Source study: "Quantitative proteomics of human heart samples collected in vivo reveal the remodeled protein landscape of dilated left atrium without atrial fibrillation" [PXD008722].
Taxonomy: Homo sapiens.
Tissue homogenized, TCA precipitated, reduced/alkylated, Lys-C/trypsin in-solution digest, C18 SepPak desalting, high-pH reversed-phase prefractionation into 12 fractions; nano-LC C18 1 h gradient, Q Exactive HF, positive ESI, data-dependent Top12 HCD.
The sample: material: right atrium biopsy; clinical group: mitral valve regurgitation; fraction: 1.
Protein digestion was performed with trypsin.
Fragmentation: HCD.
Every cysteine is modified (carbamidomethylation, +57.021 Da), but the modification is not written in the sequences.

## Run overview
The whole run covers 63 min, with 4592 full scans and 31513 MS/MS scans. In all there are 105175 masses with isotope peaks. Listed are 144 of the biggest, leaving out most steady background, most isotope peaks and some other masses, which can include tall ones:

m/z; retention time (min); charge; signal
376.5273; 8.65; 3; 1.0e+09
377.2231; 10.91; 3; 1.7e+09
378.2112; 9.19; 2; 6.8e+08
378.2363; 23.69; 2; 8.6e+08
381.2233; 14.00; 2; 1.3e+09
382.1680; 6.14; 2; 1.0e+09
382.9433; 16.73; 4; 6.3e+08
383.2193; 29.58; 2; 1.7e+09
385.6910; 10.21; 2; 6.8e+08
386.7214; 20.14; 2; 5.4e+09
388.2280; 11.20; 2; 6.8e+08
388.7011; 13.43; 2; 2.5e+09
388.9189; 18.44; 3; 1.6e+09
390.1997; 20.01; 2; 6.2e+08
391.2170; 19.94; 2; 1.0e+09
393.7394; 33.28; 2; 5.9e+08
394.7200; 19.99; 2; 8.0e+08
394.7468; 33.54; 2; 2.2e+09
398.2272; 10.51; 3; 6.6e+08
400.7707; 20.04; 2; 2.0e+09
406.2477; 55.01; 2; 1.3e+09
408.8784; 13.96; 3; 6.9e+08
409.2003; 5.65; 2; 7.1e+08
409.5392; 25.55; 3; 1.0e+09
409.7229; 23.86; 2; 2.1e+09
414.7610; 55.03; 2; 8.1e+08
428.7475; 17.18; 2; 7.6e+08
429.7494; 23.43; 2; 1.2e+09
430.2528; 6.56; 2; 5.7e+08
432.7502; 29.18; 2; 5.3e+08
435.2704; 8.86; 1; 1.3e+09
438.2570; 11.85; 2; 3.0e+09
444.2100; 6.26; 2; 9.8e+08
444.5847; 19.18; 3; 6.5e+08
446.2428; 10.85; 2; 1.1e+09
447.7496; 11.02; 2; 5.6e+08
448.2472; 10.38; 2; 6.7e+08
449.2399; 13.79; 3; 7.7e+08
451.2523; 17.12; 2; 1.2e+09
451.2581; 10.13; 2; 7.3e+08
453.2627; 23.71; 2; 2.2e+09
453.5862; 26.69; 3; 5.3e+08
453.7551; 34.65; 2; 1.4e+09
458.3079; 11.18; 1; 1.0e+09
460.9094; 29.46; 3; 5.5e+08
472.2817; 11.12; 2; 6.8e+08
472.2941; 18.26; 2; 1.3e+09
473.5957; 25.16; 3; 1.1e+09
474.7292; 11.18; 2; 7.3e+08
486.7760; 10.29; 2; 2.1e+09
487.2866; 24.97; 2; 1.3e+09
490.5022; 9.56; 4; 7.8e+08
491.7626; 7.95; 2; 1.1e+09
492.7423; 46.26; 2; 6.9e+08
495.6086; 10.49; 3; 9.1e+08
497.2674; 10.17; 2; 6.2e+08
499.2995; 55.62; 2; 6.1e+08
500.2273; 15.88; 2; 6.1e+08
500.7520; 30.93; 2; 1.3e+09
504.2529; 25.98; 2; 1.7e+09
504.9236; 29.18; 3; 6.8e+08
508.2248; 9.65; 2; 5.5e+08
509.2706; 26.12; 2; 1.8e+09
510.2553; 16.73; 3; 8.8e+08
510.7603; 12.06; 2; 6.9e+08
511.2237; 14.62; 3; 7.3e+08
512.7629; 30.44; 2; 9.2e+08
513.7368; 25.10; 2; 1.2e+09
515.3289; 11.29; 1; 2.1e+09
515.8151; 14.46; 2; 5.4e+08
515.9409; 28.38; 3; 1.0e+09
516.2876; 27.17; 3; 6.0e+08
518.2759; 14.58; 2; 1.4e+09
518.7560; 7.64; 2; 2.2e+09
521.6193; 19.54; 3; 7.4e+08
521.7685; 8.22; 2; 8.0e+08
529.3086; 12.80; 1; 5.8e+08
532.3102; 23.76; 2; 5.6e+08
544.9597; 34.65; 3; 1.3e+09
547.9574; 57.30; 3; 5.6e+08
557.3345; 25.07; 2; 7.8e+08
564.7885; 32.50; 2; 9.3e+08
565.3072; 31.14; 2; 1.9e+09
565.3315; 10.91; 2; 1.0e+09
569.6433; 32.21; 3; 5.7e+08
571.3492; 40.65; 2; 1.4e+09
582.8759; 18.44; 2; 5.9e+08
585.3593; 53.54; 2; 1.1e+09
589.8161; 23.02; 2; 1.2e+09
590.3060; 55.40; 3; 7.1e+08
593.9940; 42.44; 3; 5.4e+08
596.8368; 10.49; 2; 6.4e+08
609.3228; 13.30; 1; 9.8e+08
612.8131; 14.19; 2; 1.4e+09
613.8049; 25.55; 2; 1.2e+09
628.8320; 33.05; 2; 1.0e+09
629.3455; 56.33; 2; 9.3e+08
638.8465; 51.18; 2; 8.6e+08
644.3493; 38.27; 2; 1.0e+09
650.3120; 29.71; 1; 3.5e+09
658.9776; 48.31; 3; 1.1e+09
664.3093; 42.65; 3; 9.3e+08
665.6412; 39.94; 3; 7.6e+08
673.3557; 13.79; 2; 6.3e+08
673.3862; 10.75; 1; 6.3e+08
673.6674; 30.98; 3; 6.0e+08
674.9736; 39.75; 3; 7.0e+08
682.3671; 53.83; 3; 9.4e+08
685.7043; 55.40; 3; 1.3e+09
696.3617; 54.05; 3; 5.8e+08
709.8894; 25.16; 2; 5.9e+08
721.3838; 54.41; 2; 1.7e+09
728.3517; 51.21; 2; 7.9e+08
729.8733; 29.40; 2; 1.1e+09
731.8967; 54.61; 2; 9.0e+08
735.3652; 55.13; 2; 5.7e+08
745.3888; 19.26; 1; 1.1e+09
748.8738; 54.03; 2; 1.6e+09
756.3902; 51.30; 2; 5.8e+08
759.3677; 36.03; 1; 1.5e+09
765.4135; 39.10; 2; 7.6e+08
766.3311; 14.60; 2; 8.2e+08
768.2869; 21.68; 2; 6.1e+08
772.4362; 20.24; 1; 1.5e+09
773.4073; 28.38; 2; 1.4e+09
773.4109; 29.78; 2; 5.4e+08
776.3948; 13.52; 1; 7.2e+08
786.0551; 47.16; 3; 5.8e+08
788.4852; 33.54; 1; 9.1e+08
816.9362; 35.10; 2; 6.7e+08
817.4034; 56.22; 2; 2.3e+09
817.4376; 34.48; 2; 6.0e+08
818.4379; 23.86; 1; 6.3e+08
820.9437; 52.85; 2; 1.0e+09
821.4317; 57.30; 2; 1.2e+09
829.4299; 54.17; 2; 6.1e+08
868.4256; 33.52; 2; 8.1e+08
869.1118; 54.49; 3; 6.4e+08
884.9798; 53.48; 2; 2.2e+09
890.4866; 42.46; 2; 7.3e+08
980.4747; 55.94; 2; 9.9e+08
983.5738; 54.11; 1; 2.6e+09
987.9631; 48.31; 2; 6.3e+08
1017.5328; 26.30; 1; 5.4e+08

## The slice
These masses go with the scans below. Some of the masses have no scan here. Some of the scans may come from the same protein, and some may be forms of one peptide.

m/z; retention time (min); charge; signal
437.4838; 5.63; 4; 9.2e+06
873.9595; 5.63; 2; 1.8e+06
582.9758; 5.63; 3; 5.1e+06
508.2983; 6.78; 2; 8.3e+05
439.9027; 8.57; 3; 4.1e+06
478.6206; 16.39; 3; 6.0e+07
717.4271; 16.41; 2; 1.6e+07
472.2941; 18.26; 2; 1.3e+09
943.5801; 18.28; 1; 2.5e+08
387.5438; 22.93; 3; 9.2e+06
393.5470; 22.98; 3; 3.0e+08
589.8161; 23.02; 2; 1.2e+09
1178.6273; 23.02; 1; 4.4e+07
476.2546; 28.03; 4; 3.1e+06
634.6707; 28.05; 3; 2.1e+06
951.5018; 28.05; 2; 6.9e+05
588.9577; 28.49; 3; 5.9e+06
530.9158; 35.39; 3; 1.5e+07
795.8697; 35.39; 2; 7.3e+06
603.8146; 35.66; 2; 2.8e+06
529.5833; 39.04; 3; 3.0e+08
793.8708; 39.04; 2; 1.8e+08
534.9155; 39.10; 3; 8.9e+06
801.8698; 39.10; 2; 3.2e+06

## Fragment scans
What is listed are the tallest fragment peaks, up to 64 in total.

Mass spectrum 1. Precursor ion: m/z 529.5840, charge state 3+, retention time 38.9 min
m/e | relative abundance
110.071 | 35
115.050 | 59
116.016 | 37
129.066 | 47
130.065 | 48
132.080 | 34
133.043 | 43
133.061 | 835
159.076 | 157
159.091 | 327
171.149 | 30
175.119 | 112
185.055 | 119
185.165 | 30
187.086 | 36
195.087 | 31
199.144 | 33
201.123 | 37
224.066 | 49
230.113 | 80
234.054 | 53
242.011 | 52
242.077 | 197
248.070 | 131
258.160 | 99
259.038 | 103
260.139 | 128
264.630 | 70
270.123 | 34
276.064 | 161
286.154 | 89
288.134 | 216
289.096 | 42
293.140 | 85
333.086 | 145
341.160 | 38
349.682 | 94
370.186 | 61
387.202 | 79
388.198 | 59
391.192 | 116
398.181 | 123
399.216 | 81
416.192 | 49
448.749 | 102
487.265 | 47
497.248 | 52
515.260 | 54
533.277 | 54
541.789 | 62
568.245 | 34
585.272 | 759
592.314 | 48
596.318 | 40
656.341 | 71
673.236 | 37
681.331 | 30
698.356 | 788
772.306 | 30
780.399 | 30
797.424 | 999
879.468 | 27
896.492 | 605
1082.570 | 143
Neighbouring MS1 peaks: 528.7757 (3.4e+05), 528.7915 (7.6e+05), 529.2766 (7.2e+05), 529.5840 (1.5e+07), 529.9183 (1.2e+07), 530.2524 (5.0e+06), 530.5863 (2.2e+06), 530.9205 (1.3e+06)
Call: DCGATWVVLGHSER - 99%
Annotation:
  175.119 y1
  391.192 y3
  264.630 y4 2+
  585.272 y5
  293.140 y5 2+
  698.356 y6
  349.682 y6 2+
  797.424 y7
  399.216 y7 2+
  896.492 y8
  448.749 y8 2+
  1082.570 y9
  541.789 y9 2+
  592.314 y10 2+
  656.341 y12 2+
  276.064 b2
  333.086 b3
  568.245 y5-NH3
  681.331 y6-NH3
  780.399 y7-NH3
  879.468 y8-NH3
  533.277 y9-NH3 2+
  673.236 b6-H2O
  772.306 b7-H2O
  248.070 a2
  129.066 int(GA)
  171.149 int(VV-CO)
  195.087 int(GH)
  199.144 int(VV)
  230.113 int(GAT)
  258.160 int(WV-CO)
  260.139 int(TW-CO)
  270.123 int(TW-H2O)
  286.154 int(WV)
  288.134 int(TW)
  289.096 int(CGA)
  387.202 int(TWV)
  416.192 int(GATW)
  110.071 immonium H
  133.043 immonium C(cam)
  159.091 immonium W

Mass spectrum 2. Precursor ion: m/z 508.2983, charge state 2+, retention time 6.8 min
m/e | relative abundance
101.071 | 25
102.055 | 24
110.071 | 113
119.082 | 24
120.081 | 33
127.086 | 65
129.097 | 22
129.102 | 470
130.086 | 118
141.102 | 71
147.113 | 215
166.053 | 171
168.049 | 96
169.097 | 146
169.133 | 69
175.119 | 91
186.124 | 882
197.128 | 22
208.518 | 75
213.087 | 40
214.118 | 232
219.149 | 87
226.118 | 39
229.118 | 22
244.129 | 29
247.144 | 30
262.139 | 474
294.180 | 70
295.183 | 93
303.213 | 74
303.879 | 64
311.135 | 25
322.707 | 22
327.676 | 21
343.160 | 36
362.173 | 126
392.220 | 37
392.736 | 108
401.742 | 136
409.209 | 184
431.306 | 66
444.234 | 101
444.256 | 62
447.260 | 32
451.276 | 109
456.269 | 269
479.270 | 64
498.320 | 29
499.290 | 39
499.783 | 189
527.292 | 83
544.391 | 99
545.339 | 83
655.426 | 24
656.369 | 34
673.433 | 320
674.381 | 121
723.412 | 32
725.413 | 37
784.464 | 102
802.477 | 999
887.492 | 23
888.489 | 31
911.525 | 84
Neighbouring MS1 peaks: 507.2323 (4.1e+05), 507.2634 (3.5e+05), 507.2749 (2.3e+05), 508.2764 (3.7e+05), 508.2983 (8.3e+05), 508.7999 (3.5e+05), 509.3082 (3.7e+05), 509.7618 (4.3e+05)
Call: NVEELKRK - 99%
Annotation:
  147.113 y1
  303.213 y2
  431.306 y3
  544.391 y4
  673.433 y5
  802.477 y6
  401.742 y6 2+
  451.276 y7 2+
  214.118 b2
  343.160 b3
  129.102 y1-H2O
  130.086 y1-NH3
  655.426 y5-H2O
  784.464 y6-H2O
  392.736 y6-H2O 2+
  186.124 a2
  499.290 precursor-H2O 2+
  499.783 precursor-NH3 2+
  229.118 int(VE)
  102.055 immonium E

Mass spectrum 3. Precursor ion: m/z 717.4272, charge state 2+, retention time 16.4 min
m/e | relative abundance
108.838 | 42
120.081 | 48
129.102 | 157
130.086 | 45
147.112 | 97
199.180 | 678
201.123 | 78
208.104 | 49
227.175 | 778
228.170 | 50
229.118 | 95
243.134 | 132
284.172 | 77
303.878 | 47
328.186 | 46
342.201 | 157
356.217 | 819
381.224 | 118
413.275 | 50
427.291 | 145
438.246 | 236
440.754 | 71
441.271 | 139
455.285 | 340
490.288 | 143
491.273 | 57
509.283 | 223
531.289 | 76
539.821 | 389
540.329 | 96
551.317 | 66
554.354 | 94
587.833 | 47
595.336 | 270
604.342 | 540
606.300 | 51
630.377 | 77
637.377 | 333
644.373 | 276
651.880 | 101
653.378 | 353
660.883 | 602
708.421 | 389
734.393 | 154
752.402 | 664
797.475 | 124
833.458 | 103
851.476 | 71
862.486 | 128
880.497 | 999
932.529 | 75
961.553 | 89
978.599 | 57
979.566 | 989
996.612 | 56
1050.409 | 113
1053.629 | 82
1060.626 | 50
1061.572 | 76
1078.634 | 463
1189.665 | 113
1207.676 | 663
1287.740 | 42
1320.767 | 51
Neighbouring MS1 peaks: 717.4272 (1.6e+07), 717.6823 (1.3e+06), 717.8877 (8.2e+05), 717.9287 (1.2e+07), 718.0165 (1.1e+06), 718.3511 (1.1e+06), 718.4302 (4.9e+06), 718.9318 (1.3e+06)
Call: ILEVVKDKAGPHK - 99%
Annotation:
  147.112 y1
  284.172 y2
  381.224 y3
  438.246 y4
  509.283 y5
  637.377 y6
  752.402 y7
  880.497 y8
  440.754 y8 2+
  979.566 y9
  490.288 y9 2+
  1078.634 y10
  539.821 y10 2+
  1207.676 y11
  604.342 y11 2+
  1320.767 y12
  660.883 y12 2+
  227.175 b2
  356.217 b3
  455.285 b4
  554.354 b5
  797.475 b7
  996.612 b9
  1053.629 b10
  1287.740 b12
  644.373 b12 2+
  129.102 y1-H2O
  130.086 y1-NH3
  734.393 y7-H2O
  862.486 y8-H2O
  961.553 y9-H2O
  1060.626 y10-H2O
  1189.665 y11-H2O
  595.336 y11-H2O 2+
  651.880 y12-H2O 2+
  978.599 b9-H2O
  199.180 a2
  427.291 a4
  708.421 precursor-H2O 2+
  201.123 int(EV-CO)
  228.170 int(VK)
  229.118 int(EV)
  243.134 int(LE)
  328.186 int(EVV)
  342.201 int(LEV)
  441.271 int(LEVV)

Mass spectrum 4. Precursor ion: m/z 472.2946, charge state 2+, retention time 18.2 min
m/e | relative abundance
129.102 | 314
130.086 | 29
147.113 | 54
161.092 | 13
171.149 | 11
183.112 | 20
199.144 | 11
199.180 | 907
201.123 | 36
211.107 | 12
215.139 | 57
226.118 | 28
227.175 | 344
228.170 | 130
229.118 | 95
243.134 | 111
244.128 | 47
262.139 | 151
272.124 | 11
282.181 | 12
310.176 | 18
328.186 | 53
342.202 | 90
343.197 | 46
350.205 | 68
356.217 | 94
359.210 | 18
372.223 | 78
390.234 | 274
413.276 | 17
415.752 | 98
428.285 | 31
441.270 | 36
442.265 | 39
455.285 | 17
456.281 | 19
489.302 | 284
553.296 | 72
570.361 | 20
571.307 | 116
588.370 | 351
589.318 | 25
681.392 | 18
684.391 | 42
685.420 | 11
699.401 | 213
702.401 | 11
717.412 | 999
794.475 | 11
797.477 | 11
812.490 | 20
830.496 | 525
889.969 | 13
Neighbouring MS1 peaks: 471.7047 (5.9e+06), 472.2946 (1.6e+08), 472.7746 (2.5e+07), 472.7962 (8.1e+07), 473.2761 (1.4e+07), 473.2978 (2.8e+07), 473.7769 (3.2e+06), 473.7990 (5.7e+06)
Compared with scan 3, this peptide measures about 490.27 Da lighter. Recurring here: scan 3's b2, b3, b4, b7 and y1. Moved by the same mass: that scan's y7 to 262.139 (y2 here), y8 to 390.234 (y3 here), y9 to 489.302 (y4 here), y10 to 588.370 (y5 here), y11 to 717.412 (y6 here).
Call: ILEVVKDK - 99%
Annotation:
  147.113 y1
  262.139 y2
  390.234 y3
  489.302 y4
  588.370 y5
  717.412 y6
  359.210 y6 2+
  830.496 y7
  415.752 y7 2+
  227.175 b2
  356.217 b3
  455.285 b4
  797.477 b7
  129.102 y1-H2O
  130.086 y1-NH3
  244.128 y2-H2O
  372.223 y3-H2O
  570.361 y5-H2O
  699.401 y6-H2O
  350.205 y6-H2O 2+
  812.490 y7-H2O
  199.180 a2
  171.149 int(VV-CO)
  199.144 int(VV)
  201.123 int(EV-CO)
  211.107 int(EV-H2O)
  215.139 int(LE-CO)
  228.170 int(VK)
  229.118 int(EV)
  243.134 int(LE)
  310.176 int(EVV-H2O)
  328.186 int(EVV)
  342.202 int(LEV)
  343.197 int(VKD)
  441.270 int(LEVV)
  442.265 int(VVKD)
  456.281 int(EVVK)

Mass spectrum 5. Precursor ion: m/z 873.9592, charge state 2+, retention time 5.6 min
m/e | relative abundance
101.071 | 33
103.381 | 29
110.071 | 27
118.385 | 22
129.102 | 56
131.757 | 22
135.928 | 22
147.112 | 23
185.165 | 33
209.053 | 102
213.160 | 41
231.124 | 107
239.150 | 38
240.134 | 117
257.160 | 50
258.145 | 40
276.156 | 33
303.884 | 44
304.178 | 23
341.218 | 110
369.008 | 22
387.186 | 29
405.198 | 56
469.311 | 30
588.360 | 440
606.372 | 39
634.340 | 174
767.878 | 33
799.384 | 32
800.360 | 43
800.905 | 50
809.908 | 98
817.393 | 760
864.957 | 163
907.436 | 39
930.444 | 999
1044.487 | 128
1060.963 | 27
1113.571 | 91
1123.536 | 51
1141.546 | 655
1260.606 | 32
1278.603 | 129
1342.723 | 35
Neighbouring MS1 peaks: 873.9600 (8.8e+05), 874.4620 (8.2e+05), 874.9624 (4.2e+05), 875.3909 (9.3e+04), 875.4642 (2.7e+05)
Call: IVQKHPHTGDTKEEK - 99%
Annotation:
  147.112 y1
  276.156 y2
  405.198 y3
  634.340 y5
  907.436 y8
  1044.487 y9
  1141.546 y10
  1278.603 y11
  767.878 y13 2+
  213.160 b2
  341.218 b3
  469.311 b4
  606.372 b5
  1113.571 b10
  1342.723 b12
  800.905 b14 2+
  129.102 y1-H2O
  258.145 y2-H2O
  387.186 y3-H2O
  1123.536 y10-H2O
  1260.606 y11-H2O
  588.360 b5-H2O
  185.165 a2
  864.957 precursor-H2O 2+
  257.160 int(QK)
  101.071 immonium Q
  110.071 immonium H

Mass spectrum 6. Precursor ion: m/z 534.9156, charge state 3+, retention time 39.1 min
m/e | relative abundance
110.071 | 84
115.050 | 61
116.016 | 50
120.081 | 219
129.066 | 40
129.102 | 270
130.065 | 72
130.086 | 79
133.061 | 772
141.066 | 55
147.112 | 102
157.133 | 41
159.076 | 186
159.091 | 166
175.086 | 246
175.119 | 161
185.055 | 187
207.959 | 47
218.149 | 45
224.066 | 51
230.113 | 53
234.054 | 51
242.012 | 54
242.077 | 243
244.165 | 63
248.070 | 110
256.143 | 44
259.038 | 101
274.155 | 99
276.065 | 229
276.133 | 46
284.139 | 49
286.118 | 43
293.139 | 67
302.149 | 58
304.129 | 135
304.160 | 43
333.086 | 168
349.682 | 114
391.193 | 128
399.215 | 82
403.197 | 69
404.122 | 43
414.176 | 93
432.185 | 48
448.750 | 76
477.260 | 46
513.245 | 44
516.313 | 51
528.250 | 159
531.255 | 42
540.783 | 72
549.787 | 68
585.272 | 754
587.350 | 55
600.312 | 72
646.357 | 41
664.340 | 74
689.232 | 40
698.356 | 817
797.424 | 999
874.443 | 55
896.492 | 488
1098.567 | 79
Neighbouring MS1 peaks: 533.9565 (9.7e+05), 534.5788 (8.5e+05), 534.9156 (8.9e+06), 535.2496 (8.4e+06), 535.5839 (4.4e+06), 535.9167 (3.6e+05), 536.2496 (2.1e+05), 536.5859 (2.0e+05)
Compared with scan 1, this peptide measures about 15.99 Da heavier. Shared peaks include scan 1's y5, y5 2+, y6, y6 2+, y7, y7 2+, y8 and y8 2+. Moved by the same mass, divided by the ion's charge: that scan's y9 to 1098.567, y9 2+ to 549.787, y10 2+ to 600.312, y12 2+ to 664.340.
Call: DCGATW(ox)VVLGHSER - 90%
Annotation:
  175.119 y1
  304.160 y2
  391.193 y3
  528.250 y4
  585.272 y5
  293.139 y5 2+
  698.356 y6
  349.682 y6 2+
  797.424 y7
  399.215 y7 2+
  896.492 y8
  448.750 y8 2+
  1098.567 y9
  549.787 y9 2+
  600.312 y10 2+
  664.340 y12 2+
  276.065 b2
  333.086 b3
  404.122 b4
  540.783 y9-H2O 2+
  689.232 b6-H2O
  248.070 a2
  129.066 int(GA)
  230.113 int(GAT)
  274.155 int(W(ox)V-CO)
  276.133 int(TW(ox)-CO)
  286.118 int(TW(ox)-H2O)
  302.149 int(W(ox)V)
  304.129 int(TW(ox))
  403.197 int(TW(ox)V)
  432.185 int(GATW(ox))
  110.071 immonium H
  159.091 immonium W

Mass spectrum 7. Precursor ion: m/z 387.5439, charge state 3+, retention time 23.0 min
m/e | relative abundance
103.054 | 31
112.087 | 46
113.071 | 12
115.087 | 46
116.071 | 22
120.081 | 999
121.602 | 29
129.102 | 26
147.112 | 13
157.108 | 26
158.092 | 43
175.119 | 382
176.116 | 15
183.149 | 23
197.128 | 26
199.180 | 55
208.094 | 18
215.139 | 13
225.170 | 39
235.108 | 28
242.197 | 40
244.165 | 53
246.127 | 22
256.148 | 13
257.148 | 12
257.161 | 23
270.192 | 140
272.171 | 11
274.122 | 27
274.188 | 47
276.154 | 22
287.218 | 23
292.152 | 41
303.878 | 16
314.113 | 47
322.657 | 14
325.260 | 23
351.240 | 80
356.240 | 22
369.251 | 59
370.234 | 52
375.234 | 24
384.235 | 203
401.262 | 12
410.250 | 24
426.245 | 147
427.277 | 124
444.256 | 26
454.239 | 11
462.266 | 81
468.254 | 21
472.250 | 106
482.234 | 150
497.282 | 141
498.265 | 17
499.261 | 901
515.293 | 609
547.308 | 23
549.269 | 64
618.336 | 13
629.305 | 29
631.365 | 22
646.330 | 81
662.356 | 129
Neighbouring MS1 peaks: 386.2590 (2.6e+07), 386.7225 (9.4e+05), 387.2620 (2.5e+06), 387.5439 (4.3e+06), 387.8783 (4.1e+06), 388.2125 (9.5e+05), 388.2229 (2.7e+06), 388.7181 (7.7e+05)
Call: RLNDFAS(-h2o)TVR - 75% / RLNDFAST(-h2o)VR - 10%
Localization is not certain.
Annotation (top candidate):
  175.119 y1
  274.188 y2
  375.234 y3
  444.256 y4
  515.293 y5
  662.356 y6
  270.192 b2
  384.235 b3
  499.261 b4
  646.330 b5
  157.108 y1-H2O
  158.092 y1-NH3
  257.161 y2-NH3
  426.245 y4-H2O
  497.282 y5-H2O
  498.265 y5-NH3
  482.234 b4-NH3
  629.305 b5-NH3
  242.197 a2
  356.240 a3
  618.336 a5
  112.087 immonium R-NH3
  120.081 immonium F

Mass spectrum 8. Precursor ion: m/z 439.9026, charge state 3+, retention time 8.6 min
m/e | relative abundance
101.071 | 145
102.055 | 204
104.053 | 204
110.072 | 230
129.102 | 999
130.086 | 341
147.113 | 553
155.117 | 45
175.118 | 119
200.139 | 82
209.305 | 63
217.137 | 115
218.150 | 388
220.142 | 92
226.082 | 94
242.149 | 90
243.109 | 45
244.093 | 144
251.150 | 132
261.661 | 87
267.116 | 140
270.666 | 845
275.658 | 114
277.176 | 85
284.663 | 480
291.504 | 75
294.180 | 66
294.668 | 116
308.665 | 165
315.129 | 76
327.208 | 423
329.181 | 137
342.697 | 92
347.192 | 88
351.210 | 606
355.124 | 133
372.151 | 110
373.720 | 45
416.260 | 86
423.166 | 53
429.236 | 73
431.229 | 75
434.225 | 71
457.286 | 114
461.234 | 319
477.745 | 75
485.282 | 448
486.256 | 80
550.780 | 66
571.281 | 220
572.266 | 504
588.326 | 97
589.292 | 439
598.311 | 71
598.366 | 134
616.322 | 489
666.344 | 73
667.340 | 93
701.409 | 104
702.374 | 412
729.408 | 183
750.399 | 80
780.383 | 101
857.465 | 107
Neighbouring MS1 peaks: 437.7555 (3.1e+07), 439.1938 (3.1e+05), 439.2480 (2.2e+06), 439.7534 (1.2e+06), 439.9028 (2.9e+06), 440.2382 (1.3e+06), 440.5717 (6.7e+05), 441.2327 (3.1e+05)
Call: RKAEMLQNEAK - 99%
Annotation:
  147.113 y1
  218.150 y2
  347.192 y3
  461.234 y4
  589.292 y5
  702.374 y6
  485.282 b4
  616.322 b5
  308.665 b5 2+
  729.408 b6
  857.465 b7
  429.236 b7 2+
  486.256 b8 2+
  550.780 b9 2+
  129.102 y1-H2O
  130.086 y1-NH3
  200.139 y2-H2O
  329.181 y3-H2O
  571.281 y5-H2O
  572.266 y5-NH3
  598.311 b5-H2O
  477.745 b8-NH3 2+
  457.286 a4
  588.326 a5
  701.409 a6
  434.225 precursor-NH3 3+
  226.082 int(NE-H2O)
  242.149 int(LQ)
  243.109 int(QN)
  244.093 int(NE)
  315.129 int(NEA)
  372.151 int(QNE)
  101.071 immonium Q
  102.055 immonium E
  104.053 immonium M

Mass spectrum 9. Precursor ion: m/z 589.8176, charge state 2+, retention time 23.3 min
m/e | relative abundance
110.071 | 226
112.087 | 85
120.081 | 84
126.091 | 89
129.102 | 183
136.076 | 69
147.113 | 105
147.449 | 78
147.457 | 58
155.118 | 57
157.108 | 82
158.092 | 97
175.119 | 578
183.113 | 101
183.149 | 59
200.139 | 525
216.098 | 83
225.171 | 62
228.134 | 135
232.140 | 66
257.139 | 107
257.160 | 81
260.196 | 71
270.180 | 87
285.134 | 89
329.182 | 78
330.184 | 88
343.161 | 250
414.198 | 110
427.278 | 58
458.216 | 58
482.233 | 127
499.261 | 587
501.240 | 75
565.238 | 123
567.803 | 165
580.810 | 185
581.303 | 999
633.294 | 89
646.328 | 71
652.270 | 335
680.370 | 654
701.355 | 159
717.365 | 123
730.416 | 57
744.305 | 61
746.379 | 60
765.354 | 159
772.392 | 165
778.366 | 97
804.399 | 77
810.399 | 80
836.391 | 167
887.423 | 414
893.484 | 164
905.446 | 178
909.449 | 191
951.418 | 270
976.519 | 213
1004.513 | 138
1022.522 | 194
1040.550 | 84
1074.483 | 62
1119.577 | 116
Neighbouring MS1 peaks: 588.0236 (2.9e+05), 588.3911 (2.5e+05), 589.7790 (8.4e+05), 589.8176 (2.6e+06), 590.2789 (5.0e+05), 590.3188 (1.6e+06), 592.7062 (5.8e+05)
Call: RLNDFASTVR - 99%
Annotation:
  175.119 y1
  680.370 y6
  1022.522 y9
  499.261 b4
  646.328 b5
  717.365 b6
  804.399 b7
  905.446 b8
  1004.513 b9
  157.108 y1-H2O
  158.092 y1-NH3
  257.160 y2-NH3
  778.366 y7-NH3
  482.233 b4-NH3
  976.519 a9
  580.810 precursor-H2O 2+
  581.303 precursor-NH3 2+
  200.139 int(LN-CO)
  228.134 int(LN)
  343.161 int(LND)
  112.087 immonium R-NH3
  120.081 immonium F

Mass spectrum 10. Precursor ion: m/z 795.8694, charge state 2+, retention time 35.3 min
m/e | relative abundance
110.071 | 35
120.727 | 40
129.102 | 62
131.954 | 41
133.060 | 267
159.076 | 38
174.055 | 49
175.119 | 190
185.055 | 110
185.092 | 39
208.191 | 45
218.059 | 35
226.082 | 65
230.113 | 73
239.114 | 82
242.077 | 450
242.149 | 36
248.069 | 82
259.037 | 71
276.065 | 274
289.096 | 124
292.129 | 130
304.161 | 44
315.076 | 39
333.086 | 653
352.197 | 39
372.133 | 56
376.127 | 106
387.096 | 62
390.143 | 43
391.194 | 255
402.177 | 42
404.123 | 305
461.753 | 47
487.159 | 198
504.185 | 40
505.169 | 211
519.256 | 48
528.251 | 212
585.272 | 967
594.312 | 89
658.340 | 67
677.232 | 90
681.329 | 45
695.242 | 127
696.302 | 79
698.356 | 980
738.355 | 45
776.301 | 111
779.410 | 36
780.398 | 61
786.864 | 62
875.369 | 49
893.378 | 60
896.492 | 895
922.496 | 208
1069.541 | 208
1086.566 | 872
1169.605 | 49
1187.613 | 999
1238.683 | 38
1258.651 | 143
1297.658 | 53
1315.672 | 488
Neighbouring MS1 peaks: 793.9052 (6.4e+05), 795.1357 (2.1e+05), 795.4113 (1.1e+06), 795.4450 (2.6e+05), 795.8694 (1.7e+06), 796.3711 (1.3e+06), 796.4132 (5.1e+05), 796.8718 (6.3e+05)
Against scan 1, this peptide measures about 3.99 Da heavier. Recurring here: that scan's b2, b3, y1, y3, y5, y6 and y8. Shifted by that mass, divided by the ion's charge: that scan's y9 to 1086.566, y10 2+ to 594.312, y12 2+ to 658.340.
Call: DCGATW(kyn)VVLGHSER - 90%
Annotation:
  175.119 y1
  304.161 y2
  391.194 y3
  528.251 y4
  585.272 y5
  698.356 y6
  896.492 y8
  1086.566 y9
  1187.613 y10
  594.312 y10 2+
  1258.651 y11
  1315.672 y12
  658.340 y12 2+
  738.355 y13 2+
  276.065 b2
  333.086 b3
  404.123 b4
  505.169 b5
  695.242 b6
  893.378 b8
  681.329 y6-NH3
  779.410 y7-H2O
  780.398 y7-NH3
  1069.541 y9-NH3
  1169.605 y10-H2O
  1297.658 y12-H2O
  315.076 b3-H2O
  487.159 b5-H2O
  677.232 b6-H2O
  776.301 b7-H2O
  875.369 b8-H2O
  248.069 a2
  376.127 a4
  786.864 precursor-H2O 2+
  218.059 int(CG)
  230.113 int(GAT)
  289.096 int(CGA)
  292.129 int(TW(kyn))
  390.143 int(CGAT)
  110.071 immonium H

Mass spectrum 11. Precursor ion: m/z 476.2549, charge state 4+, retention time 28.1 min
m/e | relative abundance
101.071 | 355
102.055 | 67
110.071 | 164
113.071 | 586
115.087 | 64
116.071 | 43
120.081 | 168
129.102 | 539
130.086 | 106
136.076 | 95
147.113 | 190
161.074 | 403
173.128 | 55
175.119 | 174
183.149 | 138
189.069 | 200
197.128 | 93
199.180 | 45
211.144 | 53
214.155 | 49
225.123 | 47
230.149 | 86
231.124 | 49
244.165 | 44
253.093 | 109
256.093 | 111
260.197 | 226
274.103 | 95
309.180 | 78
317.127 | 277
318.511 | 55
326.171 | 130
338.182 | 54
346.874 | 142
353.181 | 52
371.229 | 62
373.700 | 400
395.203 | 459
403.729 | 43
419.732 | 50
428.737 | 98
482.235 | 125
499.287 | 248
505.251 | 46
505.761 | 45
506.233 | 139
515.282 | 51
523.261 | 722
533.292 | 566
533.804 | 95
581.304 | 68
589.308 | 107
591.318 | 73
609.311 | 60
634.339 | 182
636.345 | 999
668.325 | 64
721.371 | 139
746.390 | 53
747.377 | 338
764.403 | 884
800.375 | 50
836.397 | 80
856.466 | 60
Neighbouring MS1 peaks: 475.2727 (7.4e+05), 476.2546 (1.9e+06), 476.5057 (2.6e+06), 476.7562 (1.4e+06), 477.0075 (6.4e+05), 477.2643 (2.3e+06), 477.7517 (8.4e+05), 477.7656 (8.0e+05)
Call: TKHDVKFPLDSTGSELK - 99%
Annotation:
  147.113 y1
  260.197 y2
  533.292 y5
  634.339 y6
  721.371 y7
  836.397 y8
  230.149 b2
  482.235 b4
  581.304 b5
  856.466 b7
  428.737 b7 2+
  318.511 b8 3+
  533.804 b9 2+
  591.318 b10 2+
  129.102 y1-H2O
  130.086 y1-NH3
  371.229 y3-H2O
  515.282 y5-H2O
  419.732 b7-H2O 2+
  256.093 int(GSE-H2O)
  274.103 int(GSE)
  326.171 int(PLD)
  102.055 immonium E
  110.071 immonium H
  120.081 immonium F

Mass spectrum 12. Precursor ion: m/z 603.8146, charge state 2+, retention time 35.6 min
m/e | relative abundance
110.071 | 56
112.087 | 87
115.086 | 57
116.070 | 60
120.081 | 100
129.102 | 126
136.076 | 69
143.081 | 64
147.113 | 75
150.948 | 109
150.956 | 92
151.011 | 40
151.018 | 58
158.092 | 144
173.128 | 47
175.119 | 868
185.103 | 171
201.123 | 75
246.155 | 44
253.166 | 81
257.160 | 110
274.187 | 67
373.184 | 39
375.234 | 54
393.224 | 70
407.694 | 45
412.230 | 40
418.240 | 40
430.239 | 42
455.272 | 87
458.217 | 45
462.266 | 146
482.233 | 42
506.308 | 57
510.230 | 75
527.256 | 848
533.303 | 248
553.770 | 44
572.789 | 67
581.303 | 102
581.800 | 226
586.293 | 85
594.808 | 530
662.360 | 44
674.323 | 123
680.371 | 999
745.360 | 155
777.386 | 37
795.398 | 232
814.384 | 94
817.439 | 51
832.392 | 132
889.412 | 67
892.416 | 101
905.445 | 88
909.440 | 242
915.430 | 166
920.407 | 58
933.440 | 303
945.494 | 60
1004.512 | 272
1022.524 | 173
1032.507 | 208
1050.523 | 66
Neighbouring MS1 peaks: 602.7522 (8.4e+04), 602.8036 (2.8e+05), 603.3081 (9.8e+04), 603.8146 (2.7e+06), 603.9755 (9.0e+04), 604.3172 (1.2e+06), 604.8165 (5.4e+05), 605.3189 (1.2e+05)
Compared with scan 9, the neutral mass is about 27.99 Da heavier. Shared peaks include that scan's y1, y6 and y9. Shifted by that mass: that scan's b4 to 527.256, b5 to 674.323, b6 to 745.360, b7 to 832.392, b8 to 933.440.
Call: (fo)-RLNDFASTVR - 90%
Annotation:
  175.119 y1
  274.187 y2
  375.234 y3
  462.266 y4
  533.303 y5
  680.371 y6
  795.398 y7
  909.440 y8
  1022.524 y9
  185.103 b1
  412.230 b3
  527.256 b4
  674.323 b5
  745.360 b6
  373.184 b6 2+
  832.392 b7
  933.440 b8
  1032.507 b9
  158.092 y1-NH3
  257.160 y2-NH3
  662.360 y6-H2O
  777.386 y7-H2O
  892.416 y8-NH3
  1004.512 y9-H2O
  510.230 b4-NH3
  814.384 b7-H2O
  407.694 b7-H2O 2+
  915.430 b8-H2O
  458.217 b8-H2O 2+
  905.445 a8
  594.808 precursor-H2O 2+
  173.128 int(TV-CO)
  201.123 int(TV)
  112.087 immonium R-NH3
  120.081 immonium F

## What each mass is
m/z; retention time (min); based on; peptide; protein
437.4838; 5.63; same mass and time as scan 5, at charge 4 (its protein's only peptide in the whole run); IVQKHPHTGDTKEEK; DAP (rests on one peptide)
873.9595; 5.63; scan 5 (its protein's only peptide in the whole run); IVQKHPHTGDTKEEK; DAP (rests on one peptide)
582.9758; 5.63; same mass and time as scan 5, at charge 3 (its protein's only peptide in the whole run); IVQKHPHTGDTKEEK; DAP (rests on one peptide)
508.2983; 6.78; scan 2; NVEELKRK; LAMB1
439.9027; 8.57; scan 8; RKAEMLQNEAK; LAMB1
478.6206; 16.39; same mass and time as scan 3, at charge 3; ILEVVKDKAGPHK; COX5A
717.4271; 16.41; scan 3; ILEVVKDKAGPHK; COX5A
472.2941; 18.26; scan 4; ILEVVKDK; COX5A
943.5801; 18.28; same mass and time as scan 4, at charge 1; ILEVVKDK; COX5A
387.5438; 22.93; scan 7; RLNDFAS(-h2o)TVR (site uncertain); COX5A
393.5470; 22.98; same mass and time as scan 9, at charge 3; RLNDFASTVR; COX5A
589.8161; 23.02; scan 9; RLNDFASTVR; COX5A
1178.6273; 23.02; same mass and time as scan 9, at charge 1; RLNDFASTVR; COX5A
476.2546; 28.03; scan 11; TKHDVKFPLDSTGSELK; UBFD1
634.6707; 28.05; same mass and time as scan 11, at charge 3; TKHDVKFPLDSTGSELK; UBFD1
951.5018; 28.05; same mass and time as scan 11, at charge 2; TKHDVKFPLDSTGSELK; UBFD1
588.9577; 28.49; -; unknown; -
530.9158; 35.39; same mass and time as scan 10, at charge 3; DCGATW(kyn)VVLGHSER; TPI1
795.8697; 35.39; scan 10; DCGATW(kyn)VVLGHSER; TPI1
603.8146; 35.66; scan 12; (fo)-RLNDFASTVR; COX5A
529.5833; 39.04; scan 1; DCGATWVVLGHSER; TPI1
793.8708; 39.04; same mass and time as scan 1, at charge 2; DCGATWVVLGHSER; TPI1
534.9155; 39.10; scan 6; DCGATW(ox)VVLGHSER; TPI1
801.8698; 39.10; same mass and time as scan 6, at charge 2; DCGATW(ox)VVLGHSER; TPI1

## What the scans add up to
- Scans 2 and 8: 2 peptides of Laminin subunit beta-1 (LAMB1, P07942). These scans cover residues 1654-1661 and 1717-1727 of its 1786 residues.
- Scans 3, 4, 7, 9 and 12: 3 peptides of Cytochrome c oxidase subunit 5A, mitochondrial (COX5A, P20674). These scans cover residues 98-120 of its 150 residues.